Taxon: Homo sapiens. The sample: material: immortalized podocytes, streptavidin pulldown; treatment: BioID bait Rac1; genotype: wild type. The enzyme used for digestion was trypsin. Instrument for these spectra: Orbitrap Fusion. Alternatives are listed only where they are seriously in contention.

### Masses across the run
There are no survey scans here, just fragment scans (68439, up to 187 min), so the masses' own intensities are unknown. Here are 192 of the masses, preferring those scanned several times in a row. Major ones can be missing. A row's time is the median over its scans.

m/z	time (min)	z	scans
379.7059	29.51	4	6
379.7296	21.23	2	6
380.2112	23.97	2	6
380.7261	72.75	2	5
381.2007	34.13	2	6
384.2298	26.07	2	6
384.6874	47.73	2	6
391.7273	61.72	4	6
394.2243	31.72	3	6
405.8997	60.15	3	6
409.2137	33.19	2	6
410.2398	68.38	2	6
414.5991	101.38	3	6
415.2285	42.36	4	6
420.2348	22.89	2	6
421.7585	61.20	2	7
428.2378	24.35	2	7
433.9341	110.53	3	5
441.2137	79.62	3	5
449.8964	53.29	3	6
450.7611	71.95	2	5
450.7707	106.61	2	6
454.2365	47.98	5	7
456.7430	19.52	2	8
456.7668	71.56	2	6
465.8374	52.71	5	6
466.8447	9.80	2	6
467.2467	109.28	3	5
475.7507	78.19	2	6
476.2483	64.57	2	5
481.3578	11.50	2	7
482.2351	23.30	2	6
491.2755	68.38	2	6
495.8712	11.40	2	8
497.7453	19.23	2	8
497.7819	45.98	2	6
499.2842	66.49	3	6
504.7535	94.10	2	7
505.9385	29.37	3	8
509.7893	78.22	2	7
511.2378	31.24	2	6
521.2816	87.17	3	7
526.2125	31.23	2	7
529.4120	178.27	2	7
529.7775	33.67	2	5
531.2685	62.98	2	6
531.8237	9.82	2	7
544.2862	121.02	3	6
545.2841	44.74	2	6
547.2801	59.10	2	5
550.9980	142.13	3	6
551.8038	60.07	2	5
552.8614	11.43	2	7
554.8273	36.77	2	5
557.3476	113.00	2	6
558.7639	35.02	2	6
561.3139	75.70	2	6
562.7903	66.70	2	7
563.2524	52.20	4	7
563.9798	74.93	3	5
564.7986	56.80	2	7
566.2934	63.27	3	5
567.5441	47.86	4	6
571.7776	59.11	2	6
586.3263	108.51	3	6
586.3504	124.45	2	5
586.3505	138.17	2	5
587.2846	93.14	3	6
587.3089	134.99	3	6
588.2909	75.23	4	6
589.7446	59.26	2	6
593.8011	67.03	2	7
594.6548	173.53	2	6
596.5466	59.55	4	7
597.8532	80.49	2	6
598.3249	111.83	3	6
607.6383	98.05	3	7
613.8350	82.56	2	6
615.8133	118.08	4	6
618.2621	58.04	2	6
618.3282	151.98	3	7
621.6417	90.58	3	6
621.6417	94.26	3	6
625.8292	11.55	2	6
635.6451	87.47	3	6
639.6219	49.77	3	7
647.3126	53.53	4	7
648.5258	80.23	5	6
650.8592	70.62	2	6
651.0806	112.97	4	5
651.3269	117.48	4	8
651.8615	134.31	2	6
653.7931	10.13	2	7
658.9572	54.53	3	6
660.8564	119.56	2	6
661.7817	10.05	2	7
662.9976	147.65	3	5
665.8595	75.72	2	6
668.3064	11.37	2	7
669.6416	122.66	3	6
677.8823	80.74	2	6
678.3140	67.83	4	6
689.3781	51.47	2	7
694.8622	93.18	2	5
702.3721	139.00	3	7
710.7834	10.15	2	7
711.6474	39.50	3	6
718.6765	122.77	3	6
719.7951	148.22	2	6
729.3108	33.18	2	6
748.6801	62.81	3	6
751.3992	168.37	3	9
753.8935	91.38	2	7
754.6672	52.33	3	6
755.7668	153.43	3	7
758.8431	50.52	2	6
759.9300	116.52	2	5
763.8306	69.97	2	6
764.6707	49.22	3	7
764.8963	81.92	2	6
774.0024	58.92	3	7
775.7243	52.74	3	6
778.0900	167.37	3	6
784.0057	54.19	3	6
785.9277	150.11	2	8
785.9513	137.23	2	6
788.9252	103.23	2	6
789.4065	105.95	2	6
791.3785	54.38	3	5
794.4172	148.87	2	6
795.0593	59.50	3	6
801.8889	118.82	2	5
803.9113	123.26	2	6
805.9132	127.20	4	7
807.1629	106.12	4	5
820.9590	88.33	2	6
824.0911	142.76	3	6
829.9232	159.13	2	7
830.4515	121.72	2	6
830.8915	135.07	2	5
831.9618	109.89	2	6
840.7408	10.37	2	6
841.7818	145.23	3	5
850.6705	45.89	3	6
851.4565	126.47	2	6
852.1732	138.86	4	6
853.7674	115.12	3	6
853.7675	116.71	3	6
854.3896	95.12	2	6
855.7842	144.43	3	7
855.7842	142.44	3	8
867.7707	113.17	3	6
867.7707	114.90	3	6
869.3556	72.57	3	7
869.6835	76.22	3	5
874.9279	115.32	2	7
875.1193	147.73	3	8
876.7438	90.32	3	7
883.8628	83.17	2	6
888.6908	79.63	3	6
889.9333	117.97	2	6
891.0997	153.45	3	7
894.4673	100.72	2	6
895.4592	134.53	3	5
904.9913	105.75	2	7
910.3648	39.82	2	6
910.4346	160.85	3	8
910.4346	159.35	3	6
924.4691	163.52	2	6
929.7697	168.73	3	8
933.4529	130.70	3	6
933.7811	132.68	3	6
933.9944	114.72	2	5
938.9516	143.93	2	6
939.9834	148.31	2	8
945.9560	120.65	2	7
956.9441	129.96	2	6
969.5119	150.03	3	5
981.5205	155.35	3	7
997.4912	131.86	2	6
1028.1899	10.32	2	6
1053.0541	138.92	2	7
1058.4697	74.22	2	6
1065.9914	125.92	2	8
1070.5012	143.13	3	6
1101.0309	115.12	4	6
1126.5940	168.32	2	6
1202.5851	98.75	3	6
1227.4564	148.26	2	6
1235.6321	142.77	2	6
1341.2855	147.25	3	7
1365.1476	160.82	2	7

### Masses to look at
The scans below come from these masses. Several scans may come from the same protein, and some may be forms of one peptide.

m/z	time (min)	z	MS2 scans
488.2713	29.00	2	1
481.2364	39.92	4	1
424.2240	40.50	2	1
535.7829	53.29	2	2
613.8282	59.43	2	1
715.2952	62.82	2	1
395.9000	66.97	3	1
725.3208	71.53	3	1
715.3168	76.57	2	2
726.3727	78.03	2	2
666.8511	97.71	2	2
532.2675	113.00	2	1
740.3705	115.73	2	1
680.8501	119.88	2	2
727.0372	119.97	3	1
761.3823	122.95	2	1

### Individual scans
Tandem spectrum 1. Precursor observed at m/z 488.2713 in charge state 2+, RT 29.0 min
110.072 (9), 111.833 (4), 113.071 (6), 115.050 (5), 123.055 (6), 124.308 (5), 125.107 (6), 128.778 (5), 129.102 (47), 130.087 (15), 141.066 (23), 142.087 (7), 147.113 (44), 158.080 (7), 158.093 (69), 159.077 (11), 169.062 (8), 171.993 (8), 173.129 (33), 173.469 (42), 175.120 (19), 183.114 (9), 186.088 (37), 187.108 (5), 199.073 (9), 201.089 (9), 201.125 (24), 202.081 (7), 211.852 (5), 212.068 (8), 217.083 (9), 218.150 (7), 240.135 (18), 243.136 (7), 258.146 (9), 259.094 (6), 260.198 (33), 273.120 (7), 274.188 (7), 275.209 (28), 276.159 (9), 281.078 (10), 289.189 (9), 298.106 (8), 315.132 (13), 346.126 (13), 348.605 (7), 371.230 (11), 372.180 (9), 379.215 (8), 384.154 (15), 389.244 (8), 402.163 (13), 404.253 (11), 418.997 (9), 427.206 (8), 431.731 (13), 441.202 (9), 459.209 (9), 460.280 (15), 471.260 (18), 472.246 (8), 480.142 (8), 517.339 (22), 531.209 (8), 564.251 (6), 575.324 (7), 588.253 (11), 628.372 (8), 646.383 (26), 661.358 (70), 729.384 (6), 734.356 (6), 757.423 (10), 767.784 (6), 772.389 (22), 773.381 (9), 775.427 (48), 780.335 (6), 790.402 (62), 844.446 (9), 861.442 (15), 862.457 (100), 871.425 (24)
Proposed peptides:
1. LSEEIEKK, probability 99%
Fragment annotation: y1-H2O (129.102), y1-NH3 (130.087), y1 (147.113), a2 (173.129), b2-H2O (183.114), b2 (201.125), y2 (275.209), internal SEE (346.126), internal IEK (371.230), internal EEI (372.180), y6-H2O++ (379.215), y3 (404.253), y7++ (431.731), b4-H2O (441.202), b4 (459.209), y4 (517.339), y5-H2O (628.372), y5 (646.383), y6-H2O (757.423), y6 (775.427), y7-H2O (844.446), y7 (862.457)

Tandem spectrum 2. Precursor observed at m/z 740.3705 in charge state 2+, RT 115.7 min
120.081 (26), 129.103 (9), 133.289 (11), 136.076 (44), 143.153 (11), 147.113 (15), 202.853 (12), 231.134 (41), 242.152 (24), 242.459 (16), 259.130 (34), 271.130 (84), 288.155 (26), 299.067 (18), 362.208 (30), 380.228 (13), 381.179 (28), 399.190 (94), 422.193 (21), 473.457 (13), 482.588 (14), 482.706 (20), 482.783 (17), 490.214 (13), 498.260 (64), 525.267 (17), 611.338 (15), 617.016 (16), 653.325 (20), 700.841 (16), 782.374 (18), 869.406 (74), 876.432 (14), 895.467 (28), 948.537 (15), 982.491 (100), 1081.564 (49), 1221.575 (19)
Proposed peptides:
1. (+27.99)-ELQVLSEQYSQK, probability 90%
Fragment annotation: y1-H2O (129.103), Y immonium (136.076), y1 (147.113), internal LQ (242.152), b2 (271.130), y3 (362.208), b3-H2O (381.179), b3 (399.190), b4 (498.260), y4 (525.267), b5 (611.338), y5 (653.325), y6 (782.374), y7 (869.406), y8 (982.491), y9 (1081.564)

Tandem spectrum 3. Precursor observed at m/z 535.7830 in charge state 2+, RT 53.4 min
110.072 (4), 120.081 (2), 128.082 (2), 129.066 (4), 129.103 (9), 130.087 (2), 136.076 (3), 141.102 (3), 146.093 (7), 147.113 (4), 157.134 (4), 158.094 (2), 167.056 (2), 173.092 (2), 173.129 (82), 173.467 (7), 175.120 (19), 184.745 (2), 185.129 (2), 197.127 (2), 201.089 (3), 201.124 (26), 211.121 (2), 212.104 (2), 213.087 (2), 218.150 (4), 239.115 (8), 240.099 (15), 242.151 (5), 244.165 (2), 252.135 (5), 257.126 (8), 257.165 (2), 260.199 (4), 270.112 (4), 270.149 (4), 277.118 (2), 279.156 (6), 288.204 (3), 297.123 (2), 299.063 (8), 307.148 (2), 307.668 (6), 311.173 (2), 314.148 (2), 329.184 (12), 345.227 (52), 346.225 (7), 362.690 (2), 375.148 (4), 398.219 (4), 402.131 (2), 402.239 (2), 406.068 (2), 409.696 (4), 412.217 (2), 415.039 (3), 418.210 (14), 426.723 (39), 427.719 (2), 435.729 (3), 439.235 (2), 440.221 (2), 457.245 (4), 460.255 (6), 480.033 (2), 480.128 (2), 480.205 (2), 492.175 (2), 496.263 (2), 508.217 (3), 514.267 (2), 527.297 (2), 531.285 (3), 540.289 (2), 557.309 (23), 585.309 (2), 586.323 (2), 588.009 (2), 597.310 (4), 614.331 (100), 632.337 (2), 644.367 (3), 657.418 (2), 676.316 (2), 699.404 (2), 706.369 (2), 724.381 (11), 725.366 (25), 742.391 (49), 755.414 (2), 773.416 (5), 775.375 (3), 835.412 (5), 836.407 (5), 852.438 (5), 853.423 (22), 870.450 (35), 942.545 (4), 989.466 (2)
Proposed peptides:
1. SLQQGPDGLR, probability 99%
Fragment annotation: y1-NH3 (158.094), a2 (173.129), y1 (175.120), b2 (201.124), internal PD (213.087), internal LQ (242.151), internal QQ (257.126), internal GPD (270.112), y5-H2O++ (270.149), y5++ (279.156), y2 (288.204), y6++ (307.668), b3-H2O (311.173), internal QQG (314.148), b3 (329.184), y3 (345.227), y7-H2O++ (362.690), y8-H2O++ (426.723), y8++ (435.729), b4-H2O (439.235), b4-NH3 (440.221), b4 (457.245), y4 (460.255), b5 (514.267), y5 (557.309), y6-NH3 (597.310), y6 (614.331), y7-H2O (724.381), y7-NH3 (725.366), y7 (742.391), y8-H2O (852.438), y8-NH3 (853.423), y8 (870.450)

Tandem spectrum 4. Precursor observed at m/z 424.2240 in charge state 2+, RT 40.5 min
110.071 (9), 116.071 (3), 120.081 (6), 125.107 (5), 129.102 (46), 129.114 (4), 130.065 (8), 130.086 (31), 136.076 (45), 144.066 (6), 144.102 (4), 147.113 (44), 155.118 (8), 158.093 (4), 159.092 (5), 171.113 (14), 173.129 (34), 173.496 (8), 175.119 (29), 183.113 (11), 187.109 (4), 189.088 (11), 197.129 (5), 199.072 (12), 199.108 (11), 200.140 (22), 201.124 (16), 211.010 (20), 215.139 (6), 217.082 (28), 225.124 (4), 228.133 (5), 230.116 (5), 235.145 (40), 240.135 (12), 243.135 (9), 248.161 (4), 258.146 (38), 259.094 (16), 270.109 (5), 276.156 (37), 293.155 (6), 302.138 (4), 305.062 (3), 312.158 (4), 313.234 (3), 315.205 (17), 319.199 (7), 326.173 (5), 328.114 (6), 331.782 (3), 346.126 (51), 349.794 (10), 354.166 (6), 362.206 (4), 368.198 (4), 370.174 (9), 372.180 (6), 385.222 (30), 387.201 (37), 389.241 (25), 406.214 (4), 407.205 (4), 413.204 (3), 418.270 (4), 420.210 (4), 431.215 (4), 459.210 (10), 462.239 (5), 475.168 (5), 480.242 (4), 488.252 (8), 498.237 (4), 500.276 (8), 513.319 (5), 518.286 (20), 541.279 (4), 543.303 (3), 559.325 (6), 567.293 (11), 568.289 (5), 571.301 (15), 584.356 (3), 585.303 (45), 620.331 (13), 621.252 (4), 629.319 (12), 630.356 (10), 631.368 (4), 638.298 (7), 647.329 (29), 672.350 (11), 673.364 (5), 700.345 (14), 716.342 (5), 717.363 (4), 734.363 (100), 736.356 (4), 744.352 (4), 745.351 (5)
Against scan 1, this peptide measures about 128.09 Da lighter. The peaks in common include scan 1's b2, b4 and y1. Shifted by that mass: that scan's y3 to 276.156 (y2 here), y4 to 389.241 (y3 here), y5 to 518.286 (y4 here), y6 to 647.329 (y5 here), y7 to 734.363 (y6 here).
Proposed peptides:
1. LSEEIEK, probability 99%
Fragment annotation: y1-H2O (129.102), y1-NH3 (130.086), y1 (147.113), a2 (173.129), b2-H2O (183.113), b2 (201.124), y2-H2O (258.146), y2 (276.156), b3-H2O (312.158), internal SEE-H2O (328.114), internal SEE (346.126), internal EEI-H2O (354.166), internal EEI (372.180), y3 (389.241), a4 (431.215), b4 (459.210), y4-H2O (500.276), y4 (518.286), y5-H2O (629.319), y5 (647.329), y6-H2O (716.342), y6 (734.363)

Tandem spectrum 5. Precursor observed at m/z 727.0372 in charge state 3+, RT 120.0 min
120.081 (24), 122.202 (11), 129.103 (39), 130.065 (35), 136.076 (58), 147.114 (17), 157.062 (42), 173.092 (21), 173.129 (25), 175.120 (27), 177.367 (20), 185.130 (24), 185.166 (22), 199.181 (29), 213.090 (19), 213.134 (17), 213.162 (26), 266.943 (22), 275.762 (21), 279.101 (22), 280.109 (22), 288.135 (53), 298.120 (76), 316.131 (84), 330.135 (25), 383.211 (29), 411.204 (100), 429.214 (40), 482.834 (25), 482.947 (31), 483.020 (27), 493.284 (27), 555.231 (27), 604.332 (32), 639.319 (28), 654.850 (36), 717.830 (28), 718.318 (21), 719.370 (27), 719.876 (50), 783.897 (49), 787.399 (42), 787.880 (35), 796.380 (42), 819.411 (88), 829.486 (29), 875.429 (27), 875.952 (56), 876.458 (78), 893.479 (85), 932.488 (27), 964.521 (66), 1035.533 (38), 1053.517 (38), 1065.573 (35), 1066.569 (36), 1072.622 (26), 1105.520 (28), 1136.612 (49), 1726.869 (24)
Proposed peptides:
1. EWLLAEETAATASAIEAM(+15.99)KK, probability 99%
Fragment annotation: y1-H2O (129.103), y1 (147.114), internal TA (173.092), internal LA (185.130), a2 (288.135), b2-H2O (298.120), b2 (316.131), b3-H2O (411.204), b3 (429.214), y4 (493.284), y12++ (604.332), y13++ (654.850), y14++ (719.370), y15++ (783.897), y16++ (819.411), y8-CH4SO (829.486), y17++ (875.952), y8-NH3 (876.458), y8 (893.479), y18++ (932.488), y9 (964.521), y10 (1065.573), y10 13C (1066.569), y11 (1136.612)

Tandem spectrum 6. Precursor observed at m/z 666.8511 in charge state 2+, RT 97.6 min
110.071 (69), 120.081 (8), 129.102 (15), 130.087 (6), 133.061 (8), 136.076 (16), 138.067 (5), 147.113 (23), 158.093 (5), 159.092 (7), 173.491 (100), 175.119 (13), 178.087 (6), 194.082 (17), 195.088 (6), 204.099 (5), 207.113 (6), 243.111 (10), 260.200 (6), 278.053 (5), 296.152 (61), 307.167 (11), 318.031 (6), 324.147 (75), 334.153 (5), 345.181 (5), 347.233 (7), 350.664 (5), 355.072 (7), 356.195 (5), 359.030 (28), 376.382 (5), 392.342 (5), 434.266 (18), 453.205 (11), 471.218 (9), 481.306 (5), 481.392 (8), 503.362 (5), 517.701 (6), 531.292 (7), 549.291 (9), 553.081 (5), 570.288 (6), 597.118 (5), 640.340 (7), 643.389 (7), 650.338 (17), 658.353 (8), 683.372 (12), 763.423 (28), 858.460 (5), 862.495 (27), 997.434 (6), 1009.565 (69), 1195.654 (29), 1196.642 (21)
Proposed peptides:
1. HWFVLTDSSLK, probability 99%
Fragment annotation: H immonium (110.071), F immonium (120.081), y1-H2O (129.102), y1-NH3 (130.087), y1 (147.113), W immonium (159.092), y2 (260.200), a2 (296.152), b2 (324.147), y3 (347.233), y4 (434.266), b3-H2O (453.205), b3 (471.218), y5-H2O (531.292), y5 (549.291), b4 (570.288), y6 (650.338), p-NH3++ (658.353), b5 (683.372), y7 (763.423), y8 (862.495), y9 (1009.565), y10 (1195.654)

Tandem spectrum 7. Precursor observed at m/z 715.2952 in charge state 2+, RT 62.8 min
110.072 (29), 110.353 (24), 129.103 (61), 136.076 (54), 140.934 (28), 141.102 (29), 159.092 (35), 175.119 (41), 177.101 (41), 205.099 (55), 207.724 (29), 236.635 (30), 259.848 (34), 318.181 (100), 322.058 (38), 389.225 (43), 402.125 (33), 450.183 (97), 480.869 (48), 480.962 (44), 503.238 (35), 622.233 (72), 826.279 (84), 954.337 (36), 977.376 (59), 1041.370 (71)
Proposed peptides:
1. GFIASQGM(+15.99)GN(+0.98)GC(+58.01)GR, probability 98%
Fragment annotation: y1 (175.119), a2 (177.101), b2 (205.099), b3 (318.181), b4 (389.225), y4 (450.183), y6 (622.233), y8 (826.279), y9 (954.337), y10-CH4SO (977.376), y10 (1041.370)

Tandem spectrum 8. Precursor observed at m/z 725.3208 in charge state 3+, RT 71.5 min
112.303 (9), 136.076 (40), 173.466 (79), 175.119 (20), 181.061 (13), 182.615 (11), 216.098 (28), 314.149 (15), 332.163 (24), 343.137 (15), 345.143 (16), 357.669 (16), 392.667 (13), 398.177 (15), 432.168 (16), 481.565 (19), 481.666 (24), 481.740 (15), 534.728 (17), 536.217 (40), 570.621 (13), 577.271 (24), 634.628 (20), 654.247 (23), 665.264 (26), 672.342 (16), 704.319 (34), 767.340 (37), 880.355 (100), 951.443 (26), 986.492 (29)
Proposed peptides:
1. SQEDGHIPPGYISQEAC(+58.01)ER, probability 90%
Fragment annotation: Y immonium (136.076), y1 (175.119), b2 (216.098), b3 (345.143), y7-NH3++ (432.168), y4 (536.217), b6 (654.247), y5 (665.264), y12++ (704.319), b7 (767.340), y7 (880.355)

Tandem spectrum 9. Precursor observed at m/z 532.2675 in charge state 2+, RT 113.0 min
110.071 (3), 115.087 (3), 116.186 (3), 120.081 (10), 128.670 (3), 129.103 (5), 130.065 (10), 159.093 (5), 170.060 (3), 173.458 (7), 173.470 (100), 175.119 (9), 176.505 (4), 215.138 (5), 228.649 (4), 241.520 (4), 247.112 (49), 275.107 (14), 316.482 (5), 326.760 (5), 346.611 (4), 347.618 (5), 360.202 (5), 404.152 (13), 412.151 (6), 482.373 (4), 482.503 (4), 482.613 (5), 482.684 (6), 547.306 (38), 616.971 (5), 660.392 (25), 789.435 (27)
Proposed peptides:
1. C(+58.01)LEIGALMR, probability 98%
Fragment annotation: y1 (175.119), a2 (247.112), b2 (275.107), b3 (404.152), y5 (547.306), y6 (660.392), y7 (789.435)

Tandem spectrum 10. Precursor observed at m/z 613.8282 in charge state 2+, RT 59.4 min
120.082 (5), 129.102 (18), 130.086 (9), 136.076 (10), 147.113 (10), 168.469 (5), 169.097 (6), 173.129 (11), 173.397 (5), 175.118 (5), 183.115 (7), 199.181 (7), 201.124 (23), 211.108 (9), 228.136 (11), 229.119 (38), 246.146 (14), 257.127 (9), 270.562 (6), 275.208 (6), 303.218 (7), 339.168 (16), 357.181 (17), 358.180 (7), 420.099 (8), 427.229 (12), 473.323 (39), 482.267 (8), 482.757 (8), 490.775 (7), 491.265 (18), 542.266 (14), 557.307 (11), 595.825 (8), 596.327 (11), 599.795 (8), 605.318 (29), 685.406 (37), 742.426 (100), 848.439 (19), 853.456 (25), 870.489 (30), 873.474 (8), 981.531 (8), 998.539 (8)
Proposed peptides:
1. (+27.99)-SLQQGPDGLRK, probability 70%
2. S(+27.99)LQQGPDGLRK, probability 15%
3. anything else, probability 15%
The peaks do not settle the modification site.
Fragment annotation (first sequence): y1-H2O (129.102), y1-NH3 (130.086), y1 (147.113), a2 (201.124), b2-H2O (211.108), b2 (229.119), internal QQ (257.127), y2 (303.218), b3-H2O (339.168), b3 (357.181), y8-NH3++ (427.229), y4 (473.323), y9-H2O++ (490.775), y9-NH3++ (491.265), b5 (542.266), p-NH3++ (605.318), y6 (685.406), y7 (742.426), y8-NH3 (853.456), y8 (870.489), y9-NH3 (981.531), y9 (998.539)

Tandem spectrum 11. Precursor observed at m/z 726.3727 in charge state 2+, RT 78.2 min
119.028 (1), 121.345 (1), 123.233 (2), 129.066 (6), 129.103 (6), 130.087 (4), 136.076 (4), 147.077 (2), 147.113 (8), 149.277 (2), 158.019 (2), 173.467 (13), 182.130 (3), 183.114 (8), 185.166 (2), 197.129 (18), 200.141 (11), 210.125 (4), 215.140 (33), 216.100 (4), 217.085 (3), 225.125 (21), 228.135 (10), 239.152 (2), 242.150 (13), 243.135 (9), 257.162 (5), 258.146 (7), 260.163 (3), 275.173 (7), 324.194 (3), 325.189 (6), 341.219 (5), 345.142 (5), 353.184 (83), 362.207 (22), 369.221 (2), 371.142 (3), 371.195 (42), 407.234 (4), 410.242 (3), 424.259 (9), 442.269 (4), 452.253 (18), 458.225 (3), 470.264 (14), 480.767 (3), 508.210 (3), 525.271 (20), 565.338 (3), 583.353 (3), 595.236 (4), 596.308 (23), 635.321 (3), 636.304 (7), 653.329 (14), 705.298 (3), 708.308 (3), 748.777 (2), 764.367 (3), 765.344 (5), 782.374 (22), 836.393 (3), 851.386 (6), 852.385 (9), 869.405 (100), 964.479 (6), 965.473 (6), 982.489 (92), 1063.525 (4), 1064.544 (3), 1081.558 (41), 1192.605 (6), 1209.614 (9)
Compared with scan 2, this peptide measures about 28.00 Da lighter. Shared peaks include that scan's y1, y3, y4, y5, y6, y7, y8 and y9. Moved by the same mass: scan 2's b2 to 243.135, b3 to 371.195, b4 to 470.264, b5 to 583.353.
Proposed peptides:
1. ELQVLSEQYSQK, probability 99%
Fragment annotation: y1-H2O (129.103), y1-NH3 (130.087), Y immonium (136.076), y1 (147.113), internal QV-CO (200.141), a2 (215.140), internal SQ (216.100), internal SE (217.085), b2-H2O (225.125), internal QV (228.135), internal LQ (242.150), b2 (243.135), y2-H2O (257.162), y2-NH3 (258.146), y2 (275.173), internal LQV (341.219), internal SEQ (345.142), b3-H2O (353.184), y3 (362.207), b3 (371.195), a4 (442.269), b4-H2O (452.253), internal LSEQ (458.225), b4 (470.264), internal SEQY (508.210), y4 (525.271), b5-H2O (565.338), b5 (583.353), y10-H2O++ (596.308), y5-H2O (635.321), y5-NH3 (636.304), y5 (653.329), y6-H2O (764.367), y6-NH3 (765.344), y6 (782.374), y7-NH3 (852.385), y7 (869.405), y8-H2O (964.479), y8-H2O 13C (965.473), y8 (982.489), y9 (1081.558), y10 (1209.614)

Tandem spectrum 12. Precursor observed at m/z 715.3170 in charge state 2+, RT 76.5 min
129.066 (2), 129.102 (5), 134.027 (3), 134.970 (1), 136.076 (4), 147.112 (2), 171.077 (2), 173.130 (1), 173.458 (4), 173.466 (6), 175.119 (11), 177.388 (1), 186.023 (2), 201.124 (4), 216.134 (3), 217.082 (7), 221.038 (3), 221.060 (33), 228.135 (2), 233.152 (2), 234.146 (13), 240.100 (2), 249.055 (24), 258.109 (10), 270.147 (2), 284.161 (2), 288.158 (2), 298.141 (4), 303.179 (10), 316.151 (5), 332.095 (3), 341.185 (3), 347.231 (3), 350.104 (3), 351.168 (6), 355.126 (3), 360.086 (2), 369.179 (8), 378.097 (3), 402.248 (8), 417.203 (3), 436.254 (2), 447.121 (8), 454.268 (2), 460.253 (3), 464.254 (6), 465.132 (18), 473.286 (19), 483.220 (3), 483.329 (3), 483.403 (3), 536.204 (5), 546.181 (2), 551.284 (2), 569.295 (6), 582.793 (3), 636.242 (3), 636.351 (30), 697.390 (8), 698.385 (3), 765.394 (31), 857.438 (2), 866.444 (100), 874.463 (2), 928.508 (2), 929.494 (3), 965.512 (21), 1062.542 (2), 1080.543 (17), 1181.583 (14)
Proposed peptides:
1. SC(+58.01)TDVTEYAVQR, probability 99%
Fragment annotation: Y immonium (136.076), internal VT-CO (173.130), y1 (175.119), internal VT (201.124), internal TD (217.082), a2 (221.060), internal VQ (228.135), b2 (249.055), internal TDV-H2O (298.141), y2 (303.179), internal TDV (316.151), b3-H2O (332.095), b3 (350.104), internal C(+58.01)TD-H2O (360.086), internal C(+58.01)TD (378.097), y3 (402.248), internal TDVT (417.203), b4-H2O (447.121), b4 (465.132), y4 (473.286), y5 (636.351), y6 (765.394), y7 (866.444), y8 (965.512), y9 (1080.543), y10 (1181.583)

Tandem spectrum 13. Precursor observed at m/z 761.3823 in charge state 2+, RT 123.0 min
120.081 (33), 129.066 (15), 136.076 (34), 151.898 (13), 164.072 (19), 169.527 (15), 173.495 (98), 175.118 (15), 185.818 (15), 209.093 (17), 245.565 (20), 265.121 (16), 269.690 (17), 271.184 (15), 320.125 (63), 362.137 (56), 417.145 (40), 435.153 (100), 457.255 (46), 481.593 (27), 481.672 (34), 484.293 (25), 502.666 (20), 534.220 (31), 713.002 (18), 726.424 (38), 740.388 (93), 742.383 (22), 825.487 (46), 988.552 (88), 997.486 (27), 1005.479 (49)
Proposed peptides:
1. (+27.99)-YQDVYVELSHIK, probability 85%
2. anything else, probability 15%
Fragment annotation: Y immonium (136.076), a1 (164.072), b2 (320.125), b3-H2O (417.145), b3 (435.153), y4 (484.293), b4 (534.220), y6 (726.424), y7 (825.487), y8 (988.552)

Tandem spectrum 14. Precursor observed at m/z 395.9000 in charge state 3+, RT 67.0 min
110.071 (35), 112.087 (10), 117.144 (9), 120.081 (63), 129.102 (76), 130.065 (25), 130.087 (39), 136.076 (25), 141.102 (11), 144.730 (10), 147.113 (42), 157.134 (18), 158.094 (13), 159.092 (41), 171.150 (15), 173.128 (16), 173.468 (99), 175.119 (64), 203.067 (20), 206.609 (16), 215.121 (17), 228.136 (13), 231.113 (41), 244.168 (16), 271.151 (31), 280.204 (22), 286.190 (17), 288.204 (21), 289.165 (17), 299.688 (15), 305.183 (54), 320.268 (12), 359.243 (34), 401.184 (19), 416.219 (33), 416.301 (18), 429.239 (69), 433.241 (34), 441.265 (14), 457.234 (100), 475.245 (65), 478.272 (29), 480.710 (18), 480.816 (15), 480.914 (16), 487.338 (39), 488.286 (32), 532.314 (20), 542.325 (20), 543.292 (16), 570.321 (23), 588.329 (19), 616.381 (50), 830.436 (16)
Proposed peptides:
1. RNWIEALRK, probability 99%
Fragment annotation: R-NH3 immonium (112.087), y1-H2O (129.102), y1-NH3 (130.087), y1 (147.113), W immonium (159.092), y4++ (244.168), b2 (271.151), y2-NH3 (286.190), y5-H2O++ (299.688), y3 (416.301), a3 (429.239), b7-H2O++ (433.241), b3 (457.234), y4 (487.338), a4 (542.325), b4 (570.321), y5 (616.381)

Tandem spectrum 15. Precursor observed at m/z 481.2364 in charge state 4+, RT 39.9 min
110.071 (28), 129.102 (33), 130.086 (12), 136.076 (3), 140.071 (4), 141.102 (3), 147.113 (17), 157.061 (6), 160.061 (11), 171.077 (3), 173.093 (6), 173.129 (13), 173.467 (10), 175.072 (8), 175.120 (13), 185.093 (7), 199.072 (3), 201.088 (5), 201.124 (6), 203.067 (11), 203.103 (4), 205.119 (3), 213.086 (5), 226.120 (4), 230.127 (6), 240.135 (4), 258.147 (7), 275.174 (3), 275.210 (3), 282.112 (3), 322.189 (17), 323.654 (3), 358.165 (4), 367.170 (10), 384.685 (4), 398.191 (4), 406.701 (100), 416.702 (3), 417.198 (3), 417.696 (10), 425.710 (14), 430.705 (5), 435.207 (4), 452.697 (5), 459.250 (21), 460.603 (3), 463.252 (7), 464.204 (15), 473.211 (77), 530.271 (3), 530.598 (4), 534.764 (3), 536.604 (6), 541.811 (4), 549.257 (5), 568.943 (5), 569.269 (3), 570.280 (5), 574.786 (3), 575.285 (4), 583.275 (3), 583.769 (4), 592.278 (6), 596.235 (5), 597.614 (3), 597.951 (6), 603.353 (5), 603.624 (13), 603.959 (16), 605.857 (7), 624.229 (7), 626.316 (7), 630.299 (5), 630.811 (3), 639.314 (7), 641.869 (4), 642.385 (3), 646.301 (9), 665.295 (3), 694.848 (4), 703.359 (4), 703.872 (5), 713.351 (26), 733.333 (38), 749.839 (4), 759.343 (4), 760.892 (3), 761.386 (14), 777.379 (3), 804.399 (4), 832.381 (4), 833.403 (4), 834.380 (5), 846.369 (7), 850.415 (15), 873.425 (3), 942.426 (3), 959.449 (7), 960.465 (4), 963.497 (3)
Proposed peptides:
1. LSDSNKENALHSYSTQK, probability 99%
Fragment annotation: H immonium (110.071), y1-H2O (129.102), y1-NH3 (130.086), Y immonium (136.076), y1 (147.113), a2 (173.129), b2 (201.124), y2-NH3 (258.147), y2 (275.174), internal ALH (322.189), y7-H2O++ (416.702), y7-NH3++ (417.198), y7++ (425.710), y4 (463.252), y10++ (574.786), y10++ 13C (575.285), y16+++ (603.624), y16+++ 13C (603.959), y5 (626.316), y11-H2O++ (630.299), y11-NH3++ (630.811), y11++ (639.314), y12-NH3++ (694.848), y12++ (703.359), y6 (713.351), y7 (850.415), b9-NH3 (942.426), b9 (959.449), y8 (963.497)

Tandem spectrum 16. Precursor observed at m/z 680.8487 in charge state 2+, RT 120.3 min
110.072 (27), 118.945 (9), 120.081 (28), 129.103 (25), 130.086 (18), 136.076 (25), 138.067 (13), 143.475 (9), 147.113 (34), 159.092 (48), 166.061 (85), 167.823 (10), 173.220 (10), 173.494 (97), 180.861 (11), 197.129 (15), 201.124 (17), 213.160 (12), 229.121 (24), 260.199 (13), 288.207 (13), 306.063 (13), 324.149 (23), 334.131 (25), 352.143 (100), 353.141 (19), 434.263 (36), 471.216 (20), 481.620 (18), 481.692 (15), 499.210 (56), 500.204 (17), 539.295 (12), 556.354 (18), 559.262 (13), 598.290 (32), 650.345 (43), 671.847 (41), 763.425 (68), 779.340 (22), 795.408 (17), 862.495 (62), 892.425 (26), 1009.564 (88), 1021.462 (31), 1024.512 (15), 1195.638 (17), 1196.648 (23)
Relative to scan 6, the neutral mass is about 28.00 Da heavier. Recurring here: that scan's y1, y2, y4, y6, y7, y8, y9 and y10. Moved by the same mass: that scan's b2 to 352.143, b3 to 499.210.
Proposed peptides:
1. (+27.99)-HWFVLTDSSLK, probability 90%
Fragment annotation: H immonium (110.072), F immonium (120.081), y1-H2O (129.103), y1-NH3 (130.086), a1 (138.067), y1 (147.113), W immonium (159.092), b1 (166.061), internal SL (201.124), internal VL (213.160), y2 (260.199), a2 (324.149), b2-H2O (334.131), b2 (352.143), y4 (434.263), a3 (471.216), b3 (499.210), y6 (650.345), p-H2O++ (671.847), y7 (763.425), y8 (862.495), y9 (1009.564), y10 (1195.638), y10 13C (1196.648)

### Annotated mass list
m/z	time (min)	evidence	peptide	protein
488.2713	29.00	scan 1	LSEEIEKK	TRIOBP
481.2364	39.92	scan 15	LSDSNKENALHSYSTQK	TRIOBP
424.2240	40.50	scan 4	LSEEIEK	TRIOBP (or a close relative)
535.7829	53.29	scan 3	SLQQGPDGLR	TRIOBP
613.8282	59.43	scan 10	(+27.99)-SLQQGPDGLRK (site uncertain)	TRIOBP
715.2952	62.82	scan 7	GFIASQGM(+15.99)GN(+0.98)GC(+58.01)GR	TRIOBP
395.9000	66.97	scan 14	RNWIEALRK	TRIOBP
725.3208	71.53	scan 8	SQEDGHIPPGYISQEAC(+58.01)ER	TRIOBP
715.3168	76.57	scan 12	SC(+58.01)TDVTEYAVQR	TRIOBP
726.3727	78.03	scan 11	ELQVLSEQYSQK	TRIOBP
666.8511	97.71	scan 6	HWFVLTDSSLK	TRIOBP
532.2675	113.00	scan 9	C(+58.01)LEIGALMR	TRIOBP
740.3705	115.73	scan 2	(+27.99)-ELQVLSEQYSQK	TRIOBP
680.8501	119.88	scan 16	(+27.99)-HWFVLTDSSLK	TRIOBP
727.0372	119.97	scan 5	EWLLAEETAATASAIEAM(+15.99)KK	TRIOBP
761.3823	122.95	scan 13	(+27.99)-YQDVYVELSHIK	TRIOBP

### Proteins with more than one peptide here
- Scans 1, 2, 3, 4, 5, 6, 7, 8, 9, 10, 11, 12, 13, 14, 15 and 16: 14 peptides of TRIO and F-actin-binding protein (TRIOBP, Q9H2D6). These scans cover residues 1810-1820, 1841-1852, 1876-1884, 1897-1913, 2022-2029, 2095-2113, 2145-2164, 2179-2189, 2201-2221, 2260-2273 and 2321-2332 of its 2365 residues. 1 of the peptides could also come from a close relative.